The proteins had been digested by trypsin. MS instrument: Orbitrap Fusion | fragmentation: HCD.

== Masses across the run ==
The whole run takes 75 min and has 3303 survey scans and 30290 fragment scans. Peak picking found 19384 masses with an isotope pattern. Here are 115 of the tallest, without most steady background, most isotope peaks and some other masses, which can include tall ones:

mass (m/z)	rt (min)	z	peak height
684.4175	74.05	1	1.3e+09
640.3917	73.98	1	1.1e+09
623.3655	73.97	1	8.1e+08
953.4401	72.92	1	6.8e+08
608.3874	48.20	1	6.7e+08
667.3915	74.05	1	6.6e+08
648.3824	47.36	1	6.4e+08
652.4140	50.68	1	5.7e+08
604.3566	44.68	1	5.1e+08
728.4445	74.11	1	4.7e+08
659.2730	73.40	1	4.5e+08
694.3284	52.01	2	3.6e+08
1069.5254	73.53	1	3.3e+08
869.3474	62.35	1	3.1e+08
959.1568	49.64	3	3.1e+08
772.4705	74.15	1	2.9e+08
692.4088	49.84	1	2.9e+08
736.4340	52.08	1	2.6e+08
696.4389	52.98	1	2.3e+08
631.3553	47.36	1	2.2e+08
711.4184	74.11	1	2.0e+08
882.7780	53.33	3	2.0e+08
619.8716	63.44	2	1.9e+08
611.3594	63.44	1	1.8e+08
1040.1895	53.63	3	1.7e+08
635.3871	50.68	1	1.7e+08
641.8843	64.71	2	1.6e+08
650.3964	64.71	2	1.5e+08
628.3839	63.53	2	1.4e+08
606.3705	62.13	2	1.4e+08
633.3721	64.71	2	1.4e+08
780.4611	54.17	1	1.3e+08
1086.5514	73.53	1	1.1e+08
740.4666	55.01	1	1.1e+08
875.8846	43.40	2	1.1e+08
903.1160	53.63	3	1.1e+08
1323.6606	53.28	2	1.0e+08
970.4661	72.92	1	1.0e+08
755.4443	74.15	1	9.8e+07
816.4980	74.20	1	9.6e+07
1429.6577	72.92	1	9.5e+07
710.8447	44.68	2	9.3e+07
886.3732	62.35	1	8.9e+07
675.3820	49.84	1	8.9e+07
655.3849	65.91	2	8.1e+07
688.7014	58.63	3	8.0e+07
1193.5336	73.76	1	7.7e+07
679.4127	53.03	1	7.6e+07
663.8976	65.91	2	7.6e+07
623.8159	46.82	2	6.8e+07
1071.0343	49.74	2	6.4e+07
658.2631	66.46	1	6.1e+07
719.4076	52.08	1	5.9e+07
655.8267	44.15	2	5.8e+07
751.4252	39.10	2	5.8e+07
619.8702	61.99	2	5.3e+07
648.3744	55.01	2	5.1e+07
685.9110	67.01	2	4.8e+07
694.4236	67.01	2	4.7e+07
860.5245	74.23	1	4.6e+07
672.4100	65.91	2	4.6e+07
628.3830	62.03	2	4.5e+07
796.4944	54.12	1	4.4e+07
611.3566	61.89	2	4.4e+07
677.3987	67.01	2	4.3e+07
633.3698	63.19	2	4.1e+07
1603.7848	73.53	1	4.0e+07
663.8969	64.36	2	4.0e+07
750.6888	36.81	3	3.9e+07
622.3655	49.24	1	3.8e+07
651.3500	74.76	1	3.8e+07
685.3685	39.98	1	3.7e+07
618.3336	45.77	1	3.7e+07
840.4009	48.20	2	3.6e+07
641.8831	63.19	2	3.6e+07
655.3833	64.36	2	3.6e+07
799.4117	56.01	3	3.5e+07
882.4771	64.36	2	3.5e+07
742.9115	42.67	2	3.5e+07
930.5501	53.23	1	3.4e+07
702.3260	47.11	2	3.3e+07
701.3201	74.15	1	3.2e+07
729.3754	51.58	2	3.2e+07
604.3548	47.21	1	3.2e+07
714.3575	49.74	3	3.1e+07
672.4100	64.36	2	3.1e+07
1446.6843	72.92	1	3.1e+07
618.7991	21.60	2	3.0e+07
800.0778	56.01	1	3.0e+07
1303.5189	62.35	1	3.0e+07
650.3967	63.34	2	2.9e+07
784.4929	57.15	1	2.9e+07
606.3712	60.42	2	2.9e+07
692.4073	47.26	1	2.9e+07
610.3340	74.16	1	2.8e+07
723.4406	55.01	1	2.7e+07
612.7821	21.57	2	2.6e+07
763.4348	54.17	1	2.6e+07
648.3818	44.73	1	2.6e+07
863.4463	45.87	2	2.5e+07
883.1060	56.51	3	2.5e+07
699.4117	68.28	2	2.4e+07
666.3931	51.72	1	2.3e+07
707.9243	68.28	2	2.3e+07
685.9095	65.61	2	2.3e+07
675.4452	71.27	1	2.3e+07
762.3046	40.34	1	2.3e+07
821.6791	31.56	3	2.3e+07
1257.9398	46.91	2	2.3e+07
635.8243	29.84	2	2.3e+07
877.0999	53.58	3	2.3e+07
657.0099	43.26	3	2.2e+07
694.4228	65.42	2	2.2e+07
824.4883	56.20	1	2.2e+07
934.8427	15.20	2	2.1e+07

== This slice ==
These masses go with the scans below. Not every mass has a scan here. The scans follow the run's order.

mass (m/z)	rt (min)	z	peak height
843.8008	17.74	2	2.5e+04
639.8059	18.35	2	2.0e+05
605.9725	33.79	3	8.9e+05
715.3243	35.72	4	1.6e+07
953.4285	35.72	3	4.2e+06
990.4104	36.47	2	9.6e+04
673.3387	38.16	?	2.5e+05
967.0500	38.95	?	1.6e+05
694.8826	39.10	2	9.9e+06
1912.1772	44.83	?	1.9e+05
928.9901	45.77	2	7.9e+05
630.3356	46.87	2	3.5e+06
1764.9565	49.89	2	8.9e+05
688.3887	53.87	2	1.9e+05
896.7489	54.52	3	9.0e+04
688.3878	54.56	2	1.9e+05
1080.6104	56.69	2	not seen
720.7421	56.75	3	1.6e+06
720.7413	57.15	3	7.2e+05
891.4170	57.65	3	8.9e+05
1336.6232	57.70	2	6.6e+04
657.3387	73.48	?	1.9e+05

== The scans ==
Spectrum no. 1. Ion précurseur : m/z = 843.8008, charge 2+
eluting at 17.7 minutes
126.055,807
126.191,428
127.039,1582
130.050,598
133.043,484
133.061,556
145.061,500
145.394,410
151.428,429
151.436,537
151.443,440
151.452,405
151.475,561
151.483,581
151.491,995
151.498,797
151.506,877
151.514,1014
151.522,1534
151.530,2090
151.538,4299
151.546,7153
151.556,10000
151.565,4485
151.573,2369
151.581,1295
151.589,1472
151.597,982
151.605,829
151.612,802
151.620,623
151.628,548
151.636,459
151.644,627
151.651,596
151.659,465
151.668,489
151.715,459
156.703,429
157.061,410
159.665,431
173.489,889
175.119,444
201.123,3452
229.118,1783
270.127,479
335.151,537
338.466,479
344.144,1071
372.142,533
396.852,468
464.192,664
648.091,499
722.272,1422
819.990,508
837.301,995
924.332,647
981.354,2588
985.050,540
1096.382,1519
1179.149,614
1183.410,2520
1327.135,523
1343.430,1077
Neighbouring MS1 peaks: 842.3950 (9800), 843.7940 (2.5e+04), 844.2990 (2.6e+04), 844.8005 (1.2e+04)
Likeliest peptide: DLDC[+57.0215]SDGSDEEEC[+57.0215]R, 99%
Annotation:
175.119: y1
335.151: y2
464.192: y3
722.272: y5
837.301: y6
924.332: y7
981.354: y8
1096.382: y9
1183.410: y10
1343.430: y11
229.118: b2
344.144: b3
201.123: a2
133.043: C(cam) immonium

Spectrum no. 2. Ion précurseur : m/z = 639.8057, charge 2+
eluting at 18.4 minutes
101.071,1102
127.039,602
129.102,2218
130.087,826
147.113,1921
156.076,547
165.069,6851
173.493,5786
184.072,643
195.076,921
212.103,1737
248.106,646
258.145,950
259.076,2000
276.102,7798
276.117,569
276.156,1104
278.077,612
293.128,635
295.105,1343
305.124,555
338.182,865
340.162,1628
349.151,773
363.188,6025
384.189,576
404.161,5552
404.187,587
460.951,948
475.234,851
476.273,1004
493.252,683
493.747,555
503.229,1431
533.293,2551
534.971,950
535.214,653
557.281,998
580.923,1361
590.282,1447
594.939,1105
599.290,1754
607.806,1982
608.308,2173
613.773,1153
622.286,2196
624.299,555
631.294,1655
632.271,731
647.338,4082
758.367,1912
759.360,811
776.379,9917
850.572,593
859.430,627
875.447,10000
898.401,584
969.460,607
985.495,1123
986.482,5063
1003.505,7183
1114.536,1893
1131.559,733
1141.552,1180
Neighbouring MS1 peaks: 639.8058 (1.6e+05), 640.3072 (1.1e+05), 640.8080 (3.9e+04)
Likeliest peptide: M[+15.9949]QQVENGLSEK, 99%
Annotation:
147.113: y1
276.156: y2
363.188: y3
476.273: y4
533.293: y5
647.338: y6
776.379: y7
875.447: y8
1003.505: y9
1131.559: y10
276.102: b2
404.161: b3
503.229: b4
632.271: b5
129.102: y1-H2O
130.087: y1-NH3
258.145: y2-H2O
758.367: y7-H2O
759.360: y7-NH3
985.495: y9-H2O
986.482: y9-NH3
493.252: y9-H2O++
493.747: y9-NH3++
1114.536: y10-NH3
557.281: y10-H2O++
212.103: b2-CH4SO
259.076: b2-NH3
340.162: b3-CH4SO
898.401: b8-H2O
248.106: a2
475.234: a4
607.806: precursor-CH4SO++
631.294: precursor-NH3++
101.071: Q immonium
608.308: precursor-CH4SO++ isotope

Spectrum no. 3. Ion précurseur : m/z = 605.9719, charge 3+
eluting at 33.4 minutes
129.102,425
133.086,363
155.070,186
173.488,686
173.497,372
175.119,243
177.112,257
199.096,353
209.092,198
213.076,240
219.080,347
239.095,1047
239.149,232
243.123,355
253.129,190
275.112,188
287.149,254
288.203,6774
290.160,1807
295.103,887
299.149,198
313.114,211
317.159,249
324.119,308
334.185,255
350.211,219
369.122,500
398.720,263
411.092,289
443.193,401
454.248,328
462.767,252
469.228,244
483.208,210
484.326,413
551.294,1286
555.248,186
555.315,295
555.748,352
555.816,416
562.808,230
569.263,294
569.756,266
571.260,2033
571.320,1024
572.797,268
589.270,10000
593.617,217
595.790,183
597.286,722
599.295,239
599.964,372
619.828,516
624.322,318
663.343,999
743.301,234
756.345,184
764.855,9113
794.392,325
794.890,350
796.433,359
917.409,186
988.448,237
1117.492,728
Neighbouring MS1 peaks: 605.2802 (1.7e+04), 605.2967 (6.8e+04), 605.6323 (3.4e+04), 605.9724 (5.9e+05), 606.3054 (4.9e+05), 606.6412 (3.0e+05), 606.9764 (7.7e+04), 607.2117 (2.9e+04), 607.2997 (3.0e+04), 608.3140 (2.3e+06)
Likeliest peptide: AREPDFSNAEKPADIR, 99%
Annotation:
175.119: y1
288.203: y2
571.320: y5
350.211: y6++
624.322: y11++
794.890: y14++
569.263: b5
917.409: b8
988.448: b9
1117.492: b10
764.855: b14++
756.345: b14-NH3++
599.964: precursor-H2O+++

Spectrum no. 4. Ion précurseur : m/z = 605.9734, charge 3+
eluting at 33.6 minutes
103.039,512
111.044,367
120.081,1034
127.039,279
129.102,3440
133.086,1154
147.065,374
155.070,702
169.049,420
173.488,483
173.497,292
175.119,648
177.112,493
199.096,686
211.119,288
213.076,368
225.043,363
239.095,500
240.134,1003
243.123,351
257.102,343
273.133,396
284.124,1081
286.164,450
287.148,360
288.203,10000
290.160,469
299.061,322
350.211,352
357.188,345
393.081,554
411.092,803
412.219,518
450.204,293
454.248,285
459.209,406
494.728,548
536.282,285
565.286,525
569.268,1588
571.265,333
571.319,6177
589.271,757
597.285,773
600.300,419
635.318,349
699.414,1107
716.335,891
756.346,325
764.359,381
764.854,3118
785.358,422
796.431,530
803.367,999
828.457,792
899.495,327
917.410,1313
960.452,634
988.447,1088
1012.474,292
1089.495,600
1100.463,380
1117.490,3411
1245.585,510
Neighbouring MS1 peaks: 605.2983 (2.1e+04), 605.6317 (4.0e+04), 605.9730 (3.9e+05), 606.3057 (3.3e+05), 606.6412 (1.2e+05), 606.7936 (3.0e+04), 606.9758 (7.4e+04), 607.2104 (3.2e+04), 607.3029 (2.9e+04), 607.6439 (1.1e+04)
Same precursor as scan 3 and at about the same time. The peaks in common include scan 3's b8, b9, b10, b14++, y1, y2, y5 and y6++.
Likeliest peptide: AREPDFSNAEKPADIR, 99%
Annotation:
175.119: y1
288.203: y2
571.319: y5
286.164: y5++
699.414: y6
350.211: y6++
828.457: y7
899.495: y8
357.188: b3
569.268: b5
716.335: b6
803.367: b7
917.410: b8
459.209: b8++
988.447: b9
494.728: b9++
1117.490: b10
1245.585: b11
764.854: b14++
211.119: b2-NH3
785.358: b7-H2O
450.204: b8-H2O++
1100.463: b10-NH3
756.346: b14-NH3++
960.452: a9
1089.495: a10
600.300: precursor-NH3+++
284.124: int(PAD)
412.219: int(KPAD)
120.081: F immonium

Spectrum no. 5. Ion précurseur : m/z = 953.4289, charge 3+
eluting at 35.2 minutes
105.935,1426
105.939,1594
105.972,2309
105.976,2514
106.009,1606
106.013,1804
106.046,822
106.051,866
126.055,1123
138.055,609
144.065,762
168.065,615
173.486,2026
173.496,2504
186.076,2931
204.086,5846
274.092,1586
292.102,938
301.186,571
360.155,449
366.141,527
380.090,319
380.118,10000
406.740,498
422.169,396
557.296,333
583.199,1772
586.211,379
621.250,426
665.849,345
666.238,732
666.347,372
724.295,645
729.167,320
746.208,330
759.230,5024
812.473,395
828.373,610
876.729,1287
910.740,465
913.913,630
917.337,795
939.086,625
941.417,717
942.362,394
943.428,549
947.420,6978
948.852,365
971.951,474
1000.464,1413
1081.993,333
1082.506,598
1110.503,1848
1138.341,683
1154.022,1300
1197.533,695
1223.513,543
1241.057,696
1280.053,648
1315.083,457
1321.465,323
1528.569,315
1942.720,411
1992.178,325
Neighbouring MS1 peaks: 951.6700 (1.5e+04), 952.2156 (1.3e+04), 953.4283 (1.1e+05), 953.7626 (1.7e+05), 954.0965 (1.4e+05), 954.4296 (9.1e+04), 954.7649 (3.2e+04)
Likeliest peptide: ETFSSSGYGGSDHTDFAANDGGQRLPGK, 90%
Annotation:
301.186: y3
812.473: y8
406.740: y8++
665.849: y13++
971.951: y19++
1000.464: y20++
1081.993: y21++
1110.503: y22++
1154.022: y23++
1197.533: y24++
1241.057: y25++
876.729: y26+++
1528.569: b15
360.155: b3-H2O
621.250: b6-H2O
947.420: precursor-H2O+++
666.347: y13++ isotope

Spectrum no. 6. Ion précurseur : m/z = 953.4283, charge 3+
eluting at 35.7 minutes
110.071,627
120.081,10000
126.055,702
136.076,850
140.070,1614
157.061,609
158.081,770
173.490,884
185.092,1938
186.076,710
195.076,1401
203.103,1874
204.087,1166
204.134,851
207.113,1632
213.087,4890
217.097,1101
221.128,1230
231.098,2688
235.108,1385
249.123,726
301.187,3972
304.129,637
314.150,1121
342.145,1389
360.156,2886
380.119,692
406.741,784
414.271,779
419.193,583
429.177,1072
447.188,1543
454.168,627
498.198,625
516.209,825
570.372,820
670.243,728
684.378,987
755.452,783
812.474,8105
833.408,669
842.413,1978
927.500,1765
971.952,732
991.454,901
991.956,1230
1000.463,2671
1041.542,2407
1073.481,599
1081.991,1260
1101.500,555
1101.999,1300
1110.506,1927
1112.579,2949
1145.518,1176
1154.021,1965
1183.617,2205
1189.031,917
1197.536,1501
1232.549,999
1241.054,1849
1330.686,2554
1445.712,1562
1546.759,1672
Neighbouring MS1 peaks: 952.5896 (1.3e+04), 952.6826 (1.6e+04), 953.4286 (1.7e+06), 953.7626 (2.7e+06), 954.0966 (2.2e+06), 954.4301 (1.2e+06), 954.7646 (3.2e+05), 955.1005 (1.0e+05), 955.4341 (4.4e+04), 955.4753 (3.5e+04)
The same precursor as scan 5 and at about the same time. Recurring here: scan 5's y8++, y19++, y20++, y21++, y22++, y23++, y24++ and y25++.
Likeliest peptide: ETFSSSGYGGSDHTDFAANDGGQRLPGK, 99%
Annotation:
204.134: y2
301.187: y3
414.271: y4
570.372: y5
755.452: y7
812.474: y8
406.741: y8++
927.500: y9
1041.542: y10
1112.579: y11
1183.617: y12
1330.686: y13
1445.712: y14
1546.759: y15
842.413: y16++
971.952: y19++
1000.463: y20++
1081.991: y21++
1110.506: y22++
1154.021: y23++
1197.536: y24++
1241.054: y25++
231.098: b2
833.408: y16-H2O++
991.454: y20-H2O++
991.956: y20-NH3++
1073.481: y21-NH3++
1101.500: y22-H2O++
1101.999: y22-NH3++
1145.518: y23-NH3++
1189.031: y24-NH3++
1232.549: y25-NH3++
213.087: b2-H2O
360.156: b3-H2O
447.188: b4-H2O
203.103: a2
207.113: int(FS-CO)
217.097: int(FS-H2O)
221.128: int(TF-CO)
235.108: int(FS)
249.123: int(TF)
110.071: H immonium
120.081: F immonium
136.076: Y immonium

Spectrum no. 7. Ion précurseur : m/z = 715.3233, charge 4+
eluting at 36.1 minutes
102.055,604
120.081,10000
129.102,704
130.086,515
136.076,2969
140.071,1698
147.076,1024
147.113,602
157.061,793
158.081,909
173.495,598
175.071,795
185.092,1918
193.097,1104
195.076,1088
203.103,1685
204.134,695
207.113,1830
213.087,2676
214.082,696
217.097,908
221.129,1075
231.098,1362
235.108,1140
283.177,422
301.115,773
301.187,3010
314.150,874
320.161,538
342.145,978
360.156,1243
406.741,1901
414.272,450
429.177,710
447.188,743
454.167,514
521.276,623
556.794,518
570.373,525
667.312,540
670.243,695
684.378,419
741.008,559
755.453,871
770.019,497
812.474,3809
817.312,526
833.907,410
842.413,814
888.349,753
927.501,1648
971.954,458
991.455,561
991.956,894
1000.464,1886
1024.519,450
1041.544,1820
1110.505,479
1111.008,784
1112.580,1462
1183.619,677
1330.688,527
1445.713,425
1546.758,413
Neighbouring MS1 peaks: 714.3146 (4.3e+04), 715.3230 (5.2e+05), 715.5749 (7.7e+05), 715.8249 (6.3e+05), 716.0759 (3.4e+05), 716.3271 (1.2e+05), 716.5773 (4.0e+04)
The same neutral mass as scan 5, in a different charge state. Shared peaks include scan 5's y3, y8, y8++, y19++, y20++ and y22++.
Likeliest peptide: ETFSSSGYGGSDHTDFAANDGGQRLPGK, 99%
Annotation:
147.113: y1
204.134: y2
301.187: y3
414.272: y4
570.373: y5
755.453: y7
812.474: y8
406.741: y8++
927.501: y9
1041.544: y10
521.276: y10++
1112.580: y11
556.794: y11++
1183.619: y12
1330.688: y13
1445.713: y14
1546.758: y15
842.413: y16++
971.954: y19++
1000.464: y20++
667.312: y20+++
1110.505: y22++
231.098: b2
129.102: y1-H2O
130.086: y1-NH3
283.177: y3-H2O
1024.519: y10-NH3
833.907: y16-NH3++
991.455: y20-H2O++
991.956: y20-NH3++
213.087: b2-H2O
360.156: b3-H2O
447.188: b4-H2O
102.055: a1
203.103: a2
147.076: int(SS-CO)
157.061: int(SS-H2O)
175.071: int(SS)
207.113: int(FS-CO)
217.097: int(FS-H2O)
235.108: int(FS)
301.115: int(AND)
120.081: F immonium
136.076: Y immonium
1111.008: y22++ isotope

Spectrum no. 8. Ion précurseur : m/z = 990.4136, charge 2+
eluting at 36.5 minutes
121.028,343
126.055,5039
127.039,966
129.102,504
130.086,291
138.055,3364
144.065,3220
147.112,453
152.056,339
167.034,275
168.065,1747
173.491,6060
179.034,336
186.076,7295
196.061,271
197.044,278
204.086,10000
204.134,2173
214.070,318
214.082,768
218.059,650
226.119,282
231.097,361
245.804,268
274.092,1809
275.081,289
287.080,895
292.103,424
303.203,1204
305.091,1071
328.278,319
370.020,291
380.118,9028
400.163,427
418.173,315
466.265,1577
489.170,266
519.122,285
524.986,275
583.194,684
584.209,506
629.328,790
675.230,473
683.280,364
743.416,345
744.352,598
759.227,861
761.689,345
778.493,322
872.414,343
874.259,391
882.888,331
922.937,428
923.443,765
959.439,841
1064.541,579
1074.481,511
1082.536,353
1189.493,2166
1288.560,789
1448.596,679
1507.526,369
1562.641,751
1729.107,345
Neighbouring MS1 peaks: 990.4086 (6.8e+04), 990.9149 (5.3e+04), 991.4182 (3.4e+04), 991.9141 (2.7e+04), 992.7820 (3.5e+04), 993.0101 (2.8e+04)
Likeliest peptide: GC[+57.0215]SLNC[+57.0215]VDDSQDYYVGK, 99%
Annotation:
147.112: y1
204.134: y2
303.203: y3
466.265: y4
629.328: y5
744.352: y6
872.414: y7
959.439: y8
1074.481: y9
1189.493: y10
1288.560: y11
1448.596: y12
1562.641: y13
218.059: b2
305.091: b3
418.173: b4
129.102: y1-H2O
130.086: y1-NH3
287.080: b3-H2O
400.163: b4-H2O

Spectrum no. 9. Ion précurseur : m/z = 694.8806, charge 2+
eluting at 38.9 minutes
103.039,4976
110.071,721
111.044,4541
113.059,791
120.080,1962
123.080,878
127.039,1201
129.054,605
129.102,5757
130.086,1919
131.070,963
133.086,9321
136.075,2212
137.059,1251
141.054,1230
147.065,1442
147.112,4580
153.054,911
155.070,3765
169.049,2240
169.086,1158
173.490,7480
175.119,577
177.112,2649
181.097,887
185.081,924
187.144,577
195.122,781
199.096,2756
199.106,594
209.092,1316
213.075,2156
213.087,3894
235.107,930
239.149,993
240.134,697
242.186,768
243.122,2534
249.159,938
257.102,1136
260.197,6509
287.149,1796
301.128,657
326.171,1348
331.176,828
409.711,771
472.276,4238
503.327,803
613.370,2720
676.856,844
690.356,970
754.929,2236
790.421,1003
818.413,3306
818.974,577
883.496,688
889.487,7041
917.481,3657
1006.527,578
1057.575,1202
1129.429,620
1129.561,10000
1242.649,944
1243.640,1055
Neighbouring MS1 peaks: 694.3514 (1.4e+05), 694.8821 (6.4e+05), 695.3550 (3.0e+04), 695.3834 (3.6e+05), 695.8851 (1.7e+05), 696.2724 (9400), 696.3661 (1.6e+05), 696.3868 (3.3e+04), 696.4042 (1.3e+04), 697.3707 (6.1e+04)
Likeliest peptide: YLREQQVPDLK, 99%
Annotation:
147.112: y1
260.197: y2
472.276: y4
690.356: b5
818.413: b6
409.711: b6++
917.481: b7
1129.561: b9
1242.649: b10
129.102: y1-H2O
130.086: y1-NH3
242.186: y2-H2O
249.159: a2
790.421: a6
889.487: a7
326.171: int(PDL)
136.075: Y immonium

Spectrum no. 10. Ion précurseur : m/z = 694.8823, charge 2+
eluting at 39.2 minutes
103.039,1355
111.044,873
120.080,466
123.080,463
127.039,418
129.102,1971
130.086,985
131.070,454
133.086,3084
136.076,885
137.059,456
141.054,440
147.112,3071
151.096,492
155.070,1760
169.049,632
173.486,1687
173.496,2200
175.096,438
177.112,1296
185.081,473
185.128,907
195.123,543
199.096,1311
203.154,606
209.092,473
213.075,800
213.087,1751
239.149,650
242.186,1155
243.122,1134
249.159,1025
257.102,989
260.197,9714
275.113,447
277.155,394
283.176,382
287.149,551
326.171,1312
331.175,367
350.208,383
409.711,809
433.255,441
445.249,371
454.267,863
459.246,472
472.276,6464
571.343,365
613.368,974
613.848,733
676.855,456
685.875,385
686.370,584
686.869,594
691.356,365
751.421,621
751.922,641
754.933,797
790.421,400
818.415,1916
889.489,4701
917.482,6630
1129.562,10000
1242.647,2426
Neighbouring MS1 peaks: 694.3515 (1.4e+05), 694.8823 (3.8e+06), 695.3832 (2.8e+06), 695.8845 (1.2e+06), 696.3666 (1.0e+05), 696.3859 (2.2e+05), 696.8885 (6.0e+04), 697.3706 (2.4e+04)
Same precursor as scan 9 and at about the same time. Recurring here: scan 9's b6, b6++, b7, b9, b10, y1, y2 and y4.
Likeliest peptide: YLREQQVPDLK, 99%
Annotation:
147.112: y1
260.197: y2
472.276: y4
571.343: y5
350.208: y6++
277.155: b2
433.255: b3
818.415: b6
409.711: b6++
917.482: b7
459.246: b7++
1129.562: b9
1242.647: b10
129.102: y1-H2O
130.086: y1-NH3
242.186: y2-H2O
454.267: y4-H2O
249.159: a2
790.421: a6
889.489: a7
685.875: precursor-H2O++
686.370: precursor-NH3++
213.087: int(PD)
326.171: int(PDL)
136.076: Y immonium
686.869: precursor-NH3++ isotope

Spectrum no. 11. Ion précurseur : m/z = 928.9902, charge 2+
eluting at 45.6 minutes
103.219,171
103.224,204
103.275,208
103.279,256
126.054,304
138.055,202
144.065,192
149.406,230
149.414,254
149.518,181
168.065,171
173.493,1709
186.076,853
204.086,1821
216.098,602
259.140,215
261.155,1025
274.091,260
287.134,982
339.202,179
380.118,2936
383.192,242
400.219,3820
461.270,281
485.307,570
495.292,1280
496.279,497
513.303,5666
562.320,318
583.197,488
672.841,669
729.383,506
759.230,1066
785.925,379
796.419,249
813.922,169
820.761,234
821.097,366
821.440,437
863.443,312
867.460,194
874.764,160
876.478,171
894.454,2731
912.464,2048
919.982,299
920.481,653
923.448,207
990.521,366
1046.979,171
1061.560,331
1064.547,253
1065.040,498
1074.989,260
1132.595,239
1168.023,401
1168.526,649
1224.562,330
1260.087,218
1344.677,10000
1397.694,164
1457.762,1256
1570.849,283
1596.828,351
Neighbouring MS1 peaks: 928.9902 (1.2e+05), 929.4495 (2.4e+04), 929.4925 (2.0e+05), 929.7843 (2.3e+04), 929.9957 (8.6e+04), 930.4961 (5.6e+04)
Likeliest peptide: NTALLPDAANSNITSIGGK, 99%
Annotation:
261.155: y3
461.270: y5
562.320: y6
876.478: y9
990.521: y10
1061.560: y11
1132.595: y12
1344.677: y14
672.841: y14++
1457.762: y15
729.383: y15++
1570.849: y16
785.925: y16++
821.440: y17++
216.098: b2
287.134: b3
400.219: b4
513.303: b5
796.419: b8
867.460: b9
1596.828: b16
383.192: b4-NH3
495.292: b5-H2O
496.279: b5-NH3
259.140: a3
485.307: a5
919.982: precursor-H2O++
920.481: precursor-NH3++

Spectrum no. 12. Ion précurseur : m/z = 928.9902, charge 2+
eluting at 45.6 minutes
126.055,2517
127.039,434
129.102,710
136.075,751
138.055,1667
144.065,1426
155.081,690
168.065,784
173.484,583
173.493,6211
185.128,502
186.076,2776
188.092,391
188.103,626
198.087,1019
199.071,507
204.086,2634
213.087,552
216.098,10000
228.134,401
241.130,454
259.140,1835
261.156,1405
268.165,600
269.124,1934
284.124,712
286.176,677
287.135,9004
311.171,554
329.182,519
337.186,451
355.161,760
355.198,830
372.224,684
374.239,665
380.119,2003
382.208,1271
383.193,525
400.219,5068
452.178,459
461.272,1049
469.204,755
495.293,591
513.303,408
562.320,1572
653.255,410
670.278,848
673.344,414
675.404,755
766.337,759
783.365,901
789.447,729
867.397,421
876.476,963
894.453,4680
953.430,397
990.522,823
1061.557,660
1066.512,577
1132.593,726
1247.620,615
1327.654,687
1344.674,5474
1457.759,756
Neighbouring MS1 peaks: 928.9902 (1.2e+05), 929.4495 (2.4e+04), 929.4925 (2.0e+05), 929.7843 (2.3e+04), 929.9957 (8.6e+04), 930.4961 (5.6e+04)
Same precursor as scan 11 and at about the same time. The peaks in common include that scan's y5, y6, y9, y10, y11, y12, y14 and y15.
Likeliest peptide: NTALLPDAANSNITSIGGK, 99%
Annotation:
261.156: y3
374.239: y4
461.272: y5
562.320: y6
675.404: y7
789.447: y8
876.476: y9
990.522: y10
1061.557: y11
1132.593: y12
1247.620: y13
1344.674: y14
1457.759: y15
216.098: b2
287.135: b3
400.219: b4
513.303: b5
129.102: y1-H2O
1327.654: y14-NH3
198.087: b2-H2O
199.071: b2-NH3
269.124: b3-H2O
382.208: b4-H2O
383.193: b4-NH3
495.293: b5-H2O
188.103: a2
259.140: a3
372.224: a4
185.128: int(AL)
213.087: int(PD)
228.134: int(NI)
268.165: int(TAL-H2O)
284.124: int(PDA)
286.176: int(TAL)
311.171: int(NIT-H2O)
329.182: int(NIT)
355.161: int(PDAA)
469.204: int(PDAAN)

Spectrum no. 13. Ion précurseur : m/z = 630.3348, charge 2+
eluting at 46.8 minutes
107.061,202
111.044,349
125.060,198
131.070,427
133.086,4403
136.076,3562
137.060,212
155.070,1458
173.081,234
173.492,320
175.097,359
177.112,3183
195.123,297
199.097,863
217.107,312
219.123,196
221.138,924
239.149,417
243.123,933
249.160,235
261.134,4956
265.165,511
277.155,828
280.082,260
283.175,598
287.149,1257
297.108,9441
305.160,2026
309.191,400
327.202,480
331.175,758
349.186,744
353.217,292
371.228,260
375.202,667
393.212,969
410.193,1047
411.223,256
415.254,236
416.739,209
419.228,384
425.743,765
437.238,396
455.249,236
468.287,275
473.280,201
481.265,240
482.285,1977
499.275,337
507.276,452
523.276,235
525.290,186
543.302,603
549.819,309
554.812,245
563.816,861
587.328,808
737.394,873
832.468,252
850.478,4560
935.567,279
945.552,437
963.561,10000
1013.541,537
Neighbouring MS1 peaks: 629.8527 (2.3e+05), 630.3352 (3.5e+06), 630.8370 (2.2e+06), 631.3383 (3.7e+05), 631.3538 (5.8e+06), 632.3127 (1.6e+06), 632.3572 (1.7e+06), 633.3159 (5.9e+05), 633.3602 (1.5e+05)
Likeliest peptide: TIAHNSLLIYD, 50%
Annotation:
297.108: y2
410.193: y3
523.276: y4
737.394: b7
850.478: b8
425.743: b8++
963.561: b9
482.285: b9++
563.816: b10++
832.468: b8-H2O
416.739: b8-H2O++
945.552: b9-H2O
473.280: b9-H2O++
554.812: b10-H2O++
935.567: a9
249.160: int(IY-CO)
277.155: int(IY)
136.076: Y immonium

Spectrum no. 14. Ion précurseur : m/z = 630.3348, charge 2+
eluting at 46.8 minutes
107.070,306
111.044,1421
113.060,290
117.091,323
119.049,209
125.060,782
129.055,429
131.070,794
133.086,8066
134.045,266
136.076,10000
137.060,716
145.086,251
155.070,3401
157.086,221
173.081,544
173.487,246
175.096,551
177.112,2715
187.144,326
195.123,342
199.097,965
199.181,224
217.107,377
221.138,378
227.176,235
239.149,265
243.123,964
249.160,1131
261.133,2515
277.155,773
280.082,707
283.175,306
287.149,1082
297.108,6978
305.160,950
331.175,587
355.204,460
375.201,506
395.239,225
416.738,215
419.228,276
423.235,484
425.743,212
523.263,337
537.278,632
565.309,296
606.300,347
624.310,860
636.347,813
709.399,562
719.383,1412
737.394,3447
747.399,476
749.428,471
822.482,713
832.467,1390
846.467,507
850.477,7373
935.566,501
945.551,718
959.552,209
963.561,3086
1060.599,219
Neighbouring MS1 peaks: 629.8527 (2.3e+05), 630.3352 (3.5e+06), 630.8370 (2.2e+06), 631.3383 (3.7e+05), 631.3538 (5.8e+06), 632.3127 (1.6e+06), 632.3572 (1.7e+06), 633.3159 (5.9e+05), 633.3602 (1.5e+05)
Likeliest peptide: TIAHNSLLIYD, 99%
Annotation:
134.045: y1
297.108: y2
423.235: b4
537.278: b5
624.310: b6
737.394: b7
850.477: b8
425.743: b8++
963.561: b9
606.300: b6-H2O
719.383: b7-H2O
832.467: b8-H2O
416.738: b8-H2O++
945.551: b9-H2O
187.144: a2
395.239: a4
709.399: a7
822.482: a8
935.566: a9
199.181: int(LL-CO)
227.176: int(LL)
249.160: int(IY-CO)
277.155: int(IY)
136.076: Y immonium

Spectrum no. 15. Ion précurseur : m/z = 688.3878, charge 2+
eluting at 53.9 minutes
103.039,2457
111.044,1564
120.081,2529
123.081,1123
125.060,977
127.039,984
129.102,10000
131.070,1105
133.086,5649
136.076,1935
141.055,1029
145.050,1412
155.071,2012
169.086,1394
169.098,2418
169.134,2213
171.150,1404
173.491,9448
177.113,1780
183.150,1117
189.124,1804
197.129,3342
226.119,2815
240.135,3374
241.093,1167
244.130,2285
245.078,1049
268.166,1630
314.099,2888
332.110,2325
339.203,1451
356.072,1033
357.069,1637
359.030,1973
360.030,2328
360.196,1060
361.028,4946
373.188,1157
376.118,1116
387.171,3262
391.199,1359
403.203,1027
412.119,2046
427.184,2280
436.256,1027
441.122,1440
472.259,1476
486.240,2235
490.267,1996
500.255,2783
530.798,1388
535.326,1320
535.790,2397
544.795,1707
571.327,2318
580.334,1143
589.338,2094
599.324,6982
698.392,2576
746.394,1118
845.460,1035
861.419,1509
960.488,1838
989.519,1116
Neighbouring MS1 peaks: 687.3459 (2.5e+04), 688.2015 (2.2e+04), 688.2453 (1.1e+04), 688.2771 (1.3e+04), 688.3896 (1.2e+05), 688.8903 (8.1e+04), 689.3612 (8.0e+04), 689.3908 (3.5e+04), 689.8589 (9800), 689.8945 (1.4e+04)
Likeliest peptide: VPAAM[+15.9949]IVFDKVVA, 98%
Annotation:
189.124: y2
197.129: b2
268.166: b3
339.203: b4
486.240: b5
599.324: b6
698.392: b7
845.460: b8
960.488: b9
544.795: b10++
535.326: b6-CH4SO
535.790: b10-H2O++
169.134: a2
571.327: a6
240.135: int(PAA)
360.196: int(M[+15.9949]IV)
387.171: int(PAAM[+15.9949])
391.199: int(FDK)
403.203: int(AAM[+15.9949]I)
490.267: int(VFDK)
500.255: int(PAAM[+15.9949]I)
120.081: F immonium

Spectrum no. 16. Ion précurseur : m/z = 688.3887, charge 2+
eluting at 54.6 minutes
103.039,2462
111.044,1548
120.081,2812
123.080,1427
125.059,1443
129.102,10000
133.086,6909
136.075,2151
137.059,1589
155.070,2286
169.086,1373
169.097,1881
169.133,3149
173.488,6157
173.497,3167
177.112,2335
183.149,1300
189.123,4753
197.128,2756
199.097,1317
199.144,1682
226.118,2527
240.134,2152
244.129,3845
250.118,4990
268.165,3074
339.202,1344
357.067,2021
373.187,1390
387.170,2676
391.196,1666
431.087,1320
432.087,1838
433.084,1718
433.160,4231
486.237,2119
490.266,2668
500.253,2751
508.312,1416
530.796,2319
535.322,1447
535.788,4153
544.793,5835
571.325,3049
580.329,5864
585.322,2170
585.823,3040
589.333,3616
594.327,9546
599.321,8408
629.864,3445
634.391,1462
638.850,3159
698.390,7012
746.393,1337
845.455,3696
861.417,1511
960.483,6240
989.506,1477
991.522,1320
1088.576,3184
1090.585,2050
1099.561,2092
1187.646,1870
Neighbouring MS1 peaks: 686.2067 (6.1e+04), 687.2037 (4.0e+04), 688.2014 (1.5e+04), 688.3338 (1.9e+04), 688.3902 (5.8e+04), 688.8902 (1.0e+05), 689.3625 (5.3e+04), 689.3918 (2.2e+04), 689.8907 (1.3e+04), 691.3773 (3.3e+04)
The same precursor as scan 15. Recurring here: that scan's b4, b5, b6, b7, b8, b9, b10++ and y2.
Likeliest peptide: VPAAM[+15.9949]IVFDKVVA, 99%
Annotation:
189.123: y2
638.850: y12++
197.128: b2
268.165: b3
339.202: b4
486.237: b5
599.321: b6
698.390: b7
845.455: b8
960.483: b9
1088.576: b10
544.793: b10++
1187.646: b11
594.327: b11++
1090.585: y10-H2O
535.322: b6-CH4SO
634.391: b7-CH4SO
535.788: b10-H2O++
585.322: b11-H2O++
169.133: a2
571.325: a6
169.097: int(PA)
199.144: int(VV)
240.134: int(PAA)
244.129: int(DK)
387.170: int(PAAM[+15.9949])
391.196: int(FDK)
490.266: int(VFDK)
500.253: int(PAAM[+15.9949]I)
120.081: F immonium
585.823: b11-H2O++ isotope

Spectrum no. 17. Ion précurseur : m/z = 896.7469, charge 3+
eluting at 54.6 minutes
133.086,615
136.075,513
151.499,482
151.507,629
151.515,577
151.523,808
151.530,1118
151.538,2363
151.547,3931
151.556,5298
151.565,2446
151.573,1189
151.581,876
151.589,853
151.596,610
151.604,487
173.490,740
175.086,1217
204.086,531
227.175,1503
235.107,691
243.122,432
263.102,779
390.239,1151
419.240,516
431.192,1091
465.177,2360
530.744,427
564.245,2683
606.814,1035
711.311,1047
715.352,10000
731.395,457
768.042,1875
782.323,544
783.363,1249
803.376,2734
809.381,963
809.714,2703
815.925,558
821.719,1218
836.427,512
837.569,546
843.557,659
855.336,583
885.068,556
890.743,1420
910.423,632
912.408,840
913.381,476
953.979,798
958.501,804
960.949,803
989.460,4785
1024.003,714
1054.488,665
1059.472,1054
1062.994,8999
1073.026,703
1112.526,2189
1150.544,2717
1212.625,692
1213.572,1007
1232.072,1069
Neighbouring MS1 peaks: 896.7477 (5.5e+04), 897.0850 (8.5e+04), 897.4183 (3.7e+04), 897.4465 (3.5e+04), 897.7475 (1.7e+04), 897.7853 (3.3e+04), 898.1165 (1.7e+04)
Likeliest peptide: DFW[+15.9949]VFGTNYTNDPKPGTDEALER, 40%
Annotation:
1212.625: y11
606.814: y11++
910.423: y16++
960.949: y17++
989.460: y18++
1062.994: y19++
1112.526: y20++
1213.572: y21++
809.381: y21+++
263.102: b2
465.177: b3
564.245: b4
711.311: b5
1054.488: y19-NH3++
235.107: a2
890.743: precursor-H2O+++
136.075: Y immonium
809.714: y21+++ isotope

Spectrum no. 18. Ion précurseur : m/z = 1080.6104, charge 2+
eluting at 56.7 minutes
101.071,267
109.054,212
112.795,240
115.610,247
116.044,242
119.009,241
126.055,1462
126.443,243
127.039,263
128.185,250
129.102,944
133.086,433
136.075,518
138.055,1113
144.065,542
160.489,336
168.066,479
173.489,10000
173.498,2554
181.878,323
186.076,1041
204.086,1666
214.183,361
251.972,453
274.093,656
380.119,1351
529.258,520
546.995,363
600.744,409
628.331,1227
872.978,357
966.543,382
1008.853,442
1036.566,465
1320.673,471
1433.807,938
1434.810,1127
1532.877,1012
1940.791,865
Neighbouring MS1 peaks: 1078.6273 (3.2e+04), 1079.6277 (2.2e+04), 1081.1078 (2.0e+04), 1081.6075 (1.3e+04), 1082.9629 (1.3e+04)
Likeliest peptide: IDGDKVVGVQLADRIVTFSK, 90%
Annotation:
1036.566: y9
1433.807: y13
1532.877: y14
966.543: y18++
529.258: b5
628.331: b6
129.102: y1-H2O
101.071: Q immonium
1434.810: y13 isotope

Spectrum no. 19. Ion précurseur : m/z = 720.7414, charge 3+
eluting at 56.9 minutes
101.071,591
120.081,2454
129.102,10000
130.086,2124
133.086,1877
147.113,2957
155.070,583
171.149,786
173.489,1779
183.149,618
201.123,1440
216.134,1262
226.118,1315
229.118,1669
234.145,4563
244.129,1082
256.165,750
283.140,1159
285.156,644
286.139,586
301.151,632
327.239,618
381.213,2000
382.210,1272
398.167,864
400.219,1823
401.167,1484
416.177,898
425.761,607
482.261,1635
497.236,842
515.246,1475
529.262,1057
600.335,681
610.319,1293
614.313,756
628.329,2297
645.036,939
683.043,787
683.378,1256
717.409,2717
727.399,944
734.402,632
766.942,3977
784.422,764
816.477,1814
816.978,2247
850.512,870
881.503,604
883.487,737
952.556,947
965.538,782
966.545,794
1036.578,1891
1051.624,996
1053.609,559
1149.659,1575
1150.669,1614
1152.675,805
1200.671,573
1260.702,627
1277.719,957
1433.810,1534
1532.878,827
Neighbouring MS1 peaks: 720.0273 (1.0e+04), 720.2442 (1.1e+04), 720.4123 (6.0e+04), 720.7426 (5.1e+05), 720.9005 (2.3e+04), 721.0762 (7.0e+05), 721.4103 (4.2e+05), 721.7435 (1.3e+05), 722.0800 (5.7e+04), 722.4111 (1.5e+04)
The same neutral mass as scan 18, in a different charge state and at about the same time. Recurring here: that scan's b5, b6, y9, y13, y14 and y18++.
Likeliest peptide: IDGDKVVGVQLADRIVTFSK, 99%
Annotation:
147.113: y1
234.145: y2
381.213: y3
482.261: y4
850.512: y7
425.761: y7++
965.538: y8
1036.578: y9
1149.659: y10
1277.719: y11
1433.810: y13
717.409: y13++
1532.878: y14
766.942: y14++
816.477: y15++
966.545: y18++
683.043: y19+++
229.118: b2
286.139: b3
401.167: b4
529.262: b5
628.329: b6
727.399: b7
784.422: b8
883.487: b9
129.102: y1-H2O
130.086: y1-NH3
216.134: y2-H2O
1260.702: y11-NH3
610.319: b6-H2O
881.503: b17-H2O++
201.123: a2
600.335: a6
244.129: int(DK)
256.165: int(VVG)
285.156: int(GVQ)
301.151: int(GDK)
327.239: int(KVV)
400.219: int(GDKV)
416.177: int(DGDK)
101.071: Q immonium
120.081: F immonium
683.378: y19+++ isotope
816.978: y15++ isotope
1150.669: y10 isotope

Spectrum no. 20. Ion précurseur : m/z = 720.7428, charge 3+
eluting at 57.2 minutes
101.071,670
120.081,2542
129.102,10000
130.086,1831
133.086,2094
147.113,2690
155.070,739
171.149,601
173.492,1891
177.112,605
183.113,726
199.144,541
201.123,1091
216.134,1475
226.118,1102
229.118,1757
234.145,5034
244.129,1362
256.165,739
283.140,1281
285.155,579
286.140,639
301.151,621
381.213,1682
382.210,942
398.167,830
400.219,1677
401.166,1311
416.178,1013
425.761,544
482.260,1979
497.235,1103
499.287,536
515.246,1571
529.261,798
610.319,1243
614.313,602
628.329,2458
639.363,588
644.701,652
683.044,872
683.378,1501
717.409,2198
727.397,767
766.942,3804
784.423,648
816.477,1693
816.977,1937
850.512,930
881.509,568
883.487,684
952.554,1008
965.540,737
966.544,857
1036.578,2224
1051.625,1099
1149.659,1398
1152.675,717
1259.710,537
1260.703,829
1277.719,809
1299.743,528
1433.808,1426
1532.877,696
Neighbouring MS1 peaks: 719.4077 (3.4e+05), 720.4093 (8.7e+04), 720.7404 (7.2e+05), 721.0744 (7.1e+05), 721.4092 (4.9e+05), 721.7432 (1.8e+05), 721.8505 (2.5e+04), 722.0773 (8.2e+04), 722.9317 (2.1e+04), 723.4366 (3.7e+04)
The same neutral mass as scan 18, at another charge and at about the same time. Shared peaks include scan 18's b5, b6, y9, y13, y14 and y18++.
Likeliest peptide: IDGDKVVGVQLADRIVTFSK, 99%
Annotation:
147.113: y1
234.145: y2
381.213: y3
482.260: y4
850.512: y7
425.761: y7++
965.540: y8
1036.578: y9
1149.659: y10
1277.719: y11
639.363: y11++
1433.808: y13
717.409: y13++
1532.877: y14
766.942: y14++
816.477: y15++
966.544: y18++
644.701: y18+++
683.044: y19+++
229.118: b2
286.140: b3
401.166: b4
529.261: b5
628.329: b6
727.397: b7
784.423: b8
883.487: b9
129.102: y1-H2O
130.086: y1-NH3
216.134: y2-H2O
1259.710: y11-H2O
1260.703: y11-NH3
610.319: b6-H2O
201.123: a2
171.149: int(VV-CO)
199.144: int(VV)
244.129: int(DK)
256.165: int(VVG)
285.155: int(GVQ)
301.151: int(GDK)
400.219: int(GDKV)
416.178: int(DGDK)
101.071: Q immonium
120.081: F immonium
683.378: y19+++ isotope
816.977: y15++ isotope

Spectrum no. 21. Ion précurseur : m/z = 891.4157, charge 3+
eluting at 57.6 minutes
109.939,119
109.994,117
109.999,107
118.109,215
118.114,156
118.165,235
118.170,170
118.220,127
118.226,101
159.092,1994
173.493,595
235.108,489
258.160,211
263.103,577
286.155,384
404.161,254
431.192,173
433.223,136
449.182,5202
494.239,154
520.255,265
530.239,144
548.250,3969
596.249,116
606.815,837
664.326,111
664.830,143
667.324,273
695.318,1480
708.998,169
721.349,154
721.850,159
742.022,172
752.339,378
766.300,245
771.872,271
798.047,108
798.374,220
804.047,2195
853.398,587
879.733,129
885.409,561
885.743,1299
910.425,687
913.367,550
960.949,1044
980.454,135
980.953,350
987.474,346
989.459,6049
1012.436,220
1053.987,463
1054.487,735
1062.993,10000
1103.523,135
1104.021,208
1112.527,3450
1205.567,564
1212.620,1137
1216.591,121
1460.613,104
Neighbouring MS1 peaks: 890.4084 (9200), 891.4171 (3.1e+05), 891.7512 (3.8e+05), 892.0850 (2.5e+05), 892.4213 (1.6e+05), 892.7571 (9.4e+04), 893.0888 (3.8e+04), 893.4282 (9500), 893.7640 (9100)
Likeliest peptide: DFWVFGTNYTNDPKPGTDEALER, 99%
Annotation:
987.474: y9
494.239: y9++
1212.620: y11
606.815: y11++
664.326: y12++
721.349: y13++
771.872: y14++
910.425: y16++
960.949: y17++
989.459: y18++
1062.993: y19++
1112.527: y20++
742.022: y20+++
1205.567: y21++
804.047: y21+++
263.103: b2
449.182: b3
548.250: b4
695.318: b5
752.339: b6
1460.613: b12
980.454: y18-H2O++
980.953: y18-NH3++
1053.987: y19-H2O++
1054.487: y19-NH3++
1103.523: y20-H2O++
1104.021: y20-NH3++
530.239: b4-H2O
235.108: a2
520.255: a4
667.324: a5
885.409: precursor-H2O+++
885.743: precursor-NH3+++
258.160: int(WV-CO)
286.155: int(WV)
433.223: int(FWV)
159.092: W immonium
664.830: y12++ isotope
721.850: y13++ isotope

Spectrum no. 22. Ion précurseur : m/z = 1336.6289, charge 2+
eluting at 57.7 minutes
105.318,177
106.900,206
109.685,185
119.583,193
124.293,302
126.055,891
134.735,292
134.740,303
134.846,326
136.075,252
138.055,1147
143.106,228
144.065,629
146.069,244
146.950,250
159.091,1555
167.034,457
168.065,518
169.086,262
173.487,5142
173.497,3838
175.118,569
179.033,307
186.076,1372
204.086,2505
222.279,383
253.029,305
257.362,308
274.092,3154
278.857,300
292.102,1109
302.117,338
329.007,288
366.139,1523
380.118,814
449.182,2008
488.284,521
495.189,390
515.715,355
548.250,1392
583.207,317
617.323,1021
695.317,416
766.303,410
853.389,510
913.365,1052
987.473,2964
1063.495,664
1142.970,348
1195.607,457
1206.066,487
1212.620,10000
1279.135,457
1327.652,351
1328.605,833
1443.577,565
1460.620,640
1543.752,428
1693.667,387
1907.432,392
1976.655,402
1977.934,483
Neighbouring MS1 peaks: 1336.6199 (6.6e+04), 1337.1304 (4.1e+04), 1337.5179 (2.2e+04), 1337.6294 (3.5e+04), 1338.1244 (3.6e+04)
The same neutral mass as scan 21, in a different charge state and at about the same time. The peaks in common include that scan's b3, b4, b5, b12, y9 and y11.
Likeliest peptide: DFWVFGTNYTNDPKPGTDEALER, 90%
Annotation:
175.118: y1
488.284: y4
617.323: y5
987.473: y9
1212.620: y11
1327.652: y12
1977.934: y18
449.182: b3
548.250: b4
695.317: b5
853.389: b7
1460.620: b12
1195.607: y11-NH3
1443.577: b12-NH3
136.075: Y immonium
159.091: W immonium

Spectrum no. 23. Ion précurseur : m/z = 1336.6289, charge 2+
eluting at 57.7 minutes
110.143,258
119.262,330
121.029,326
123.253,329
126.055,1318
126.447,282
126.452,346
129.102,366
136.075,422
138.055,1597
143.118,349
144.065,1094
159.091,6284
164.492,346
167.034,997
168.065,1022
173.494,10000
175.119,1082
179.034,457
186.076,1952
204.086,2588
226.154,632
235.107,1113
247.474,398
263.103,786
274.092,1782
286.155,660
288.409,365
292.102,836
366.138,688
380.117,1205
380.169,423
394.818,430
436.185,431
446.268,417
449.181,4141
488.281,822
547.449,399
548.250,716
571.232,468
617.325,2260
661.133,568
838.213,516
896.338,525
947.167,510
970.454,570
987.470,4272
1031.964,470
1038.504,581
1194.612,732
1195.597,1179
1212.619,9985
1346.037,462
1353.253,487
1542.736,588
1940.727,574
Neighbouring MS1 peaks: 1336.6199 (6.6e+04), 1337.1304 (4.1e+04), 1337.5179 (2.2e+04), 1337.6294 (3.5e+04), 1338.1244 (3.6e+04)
The same precursor as scan 22 and at about the same time. Shared peaks include that scan's b3, b4, y1, y4, y5, y9 and y11.
Likeliest peptide: DFWVFGTNYTNDPKPGTDEALER, 90%
Annotation:
175.119: y1
488.281: y4
617.325: y5
987.470: y9
1212.619: y11
1542.736: y14
263.103: b2
449.181: b3
548.250: b4
970.454: y9-NH3
1194.612: y11-H2O
1195.597: y11-NH3
235.107: a2
226.154: int(PK)
286.155: int(WV)
436.185: int(GTNY)
571.232: int(PGTDEA)
136.075: Y immonium
159.091: W immonium

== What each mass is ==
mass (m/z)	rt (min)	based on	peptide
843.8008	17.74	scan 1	DLDC[+57.0215]SDGSDEEEC[+57.0215]R
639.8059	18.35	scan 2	M[+15.9949]QQVENGLSEK
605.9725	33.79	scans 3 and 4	AREPDFSNAEKPADIR
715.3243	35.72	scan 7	ETFSSSGYGGSDHTDFAANDGGQRLPGK
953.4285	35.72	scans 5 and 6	ETFSSSGYGGSDHTDFAANDGGQRLPGK
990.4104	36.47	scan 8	GC[+57.0215]SLNC[+57.0215]VDDSQDYYVGK
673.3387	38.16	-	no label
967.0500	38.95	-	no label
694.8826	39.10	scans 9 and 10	YLREQQVPDLK
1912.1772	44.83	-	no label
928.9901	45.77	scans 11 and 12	NTALLPDAANSNITSIGGK
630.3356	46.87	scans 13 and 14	TIAHNSLLIYD
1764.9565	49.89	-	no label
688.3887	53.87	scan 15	VPAAM[+15.9949]IVFDKVVA
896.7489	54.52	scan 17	DFW[+15.9949]VFGTNYTNDPKPGTDEALER (only a guess)
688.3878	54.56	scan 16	VPAAM[+15.9949]IVFDKVVA
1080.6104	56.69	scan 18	IDGDKVVGVQLADRIVTFSK
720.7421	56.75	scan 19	IDGDKVVGVQLADRIVTFSK
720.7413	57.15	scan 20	IDGDKVVGVQLADRIVTFSK
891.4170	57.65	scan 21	DFWVFGTNYTNDPKPGTDEALER
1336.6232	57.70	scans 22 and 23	DFWVFGTNYTNDPKPGTDEALER
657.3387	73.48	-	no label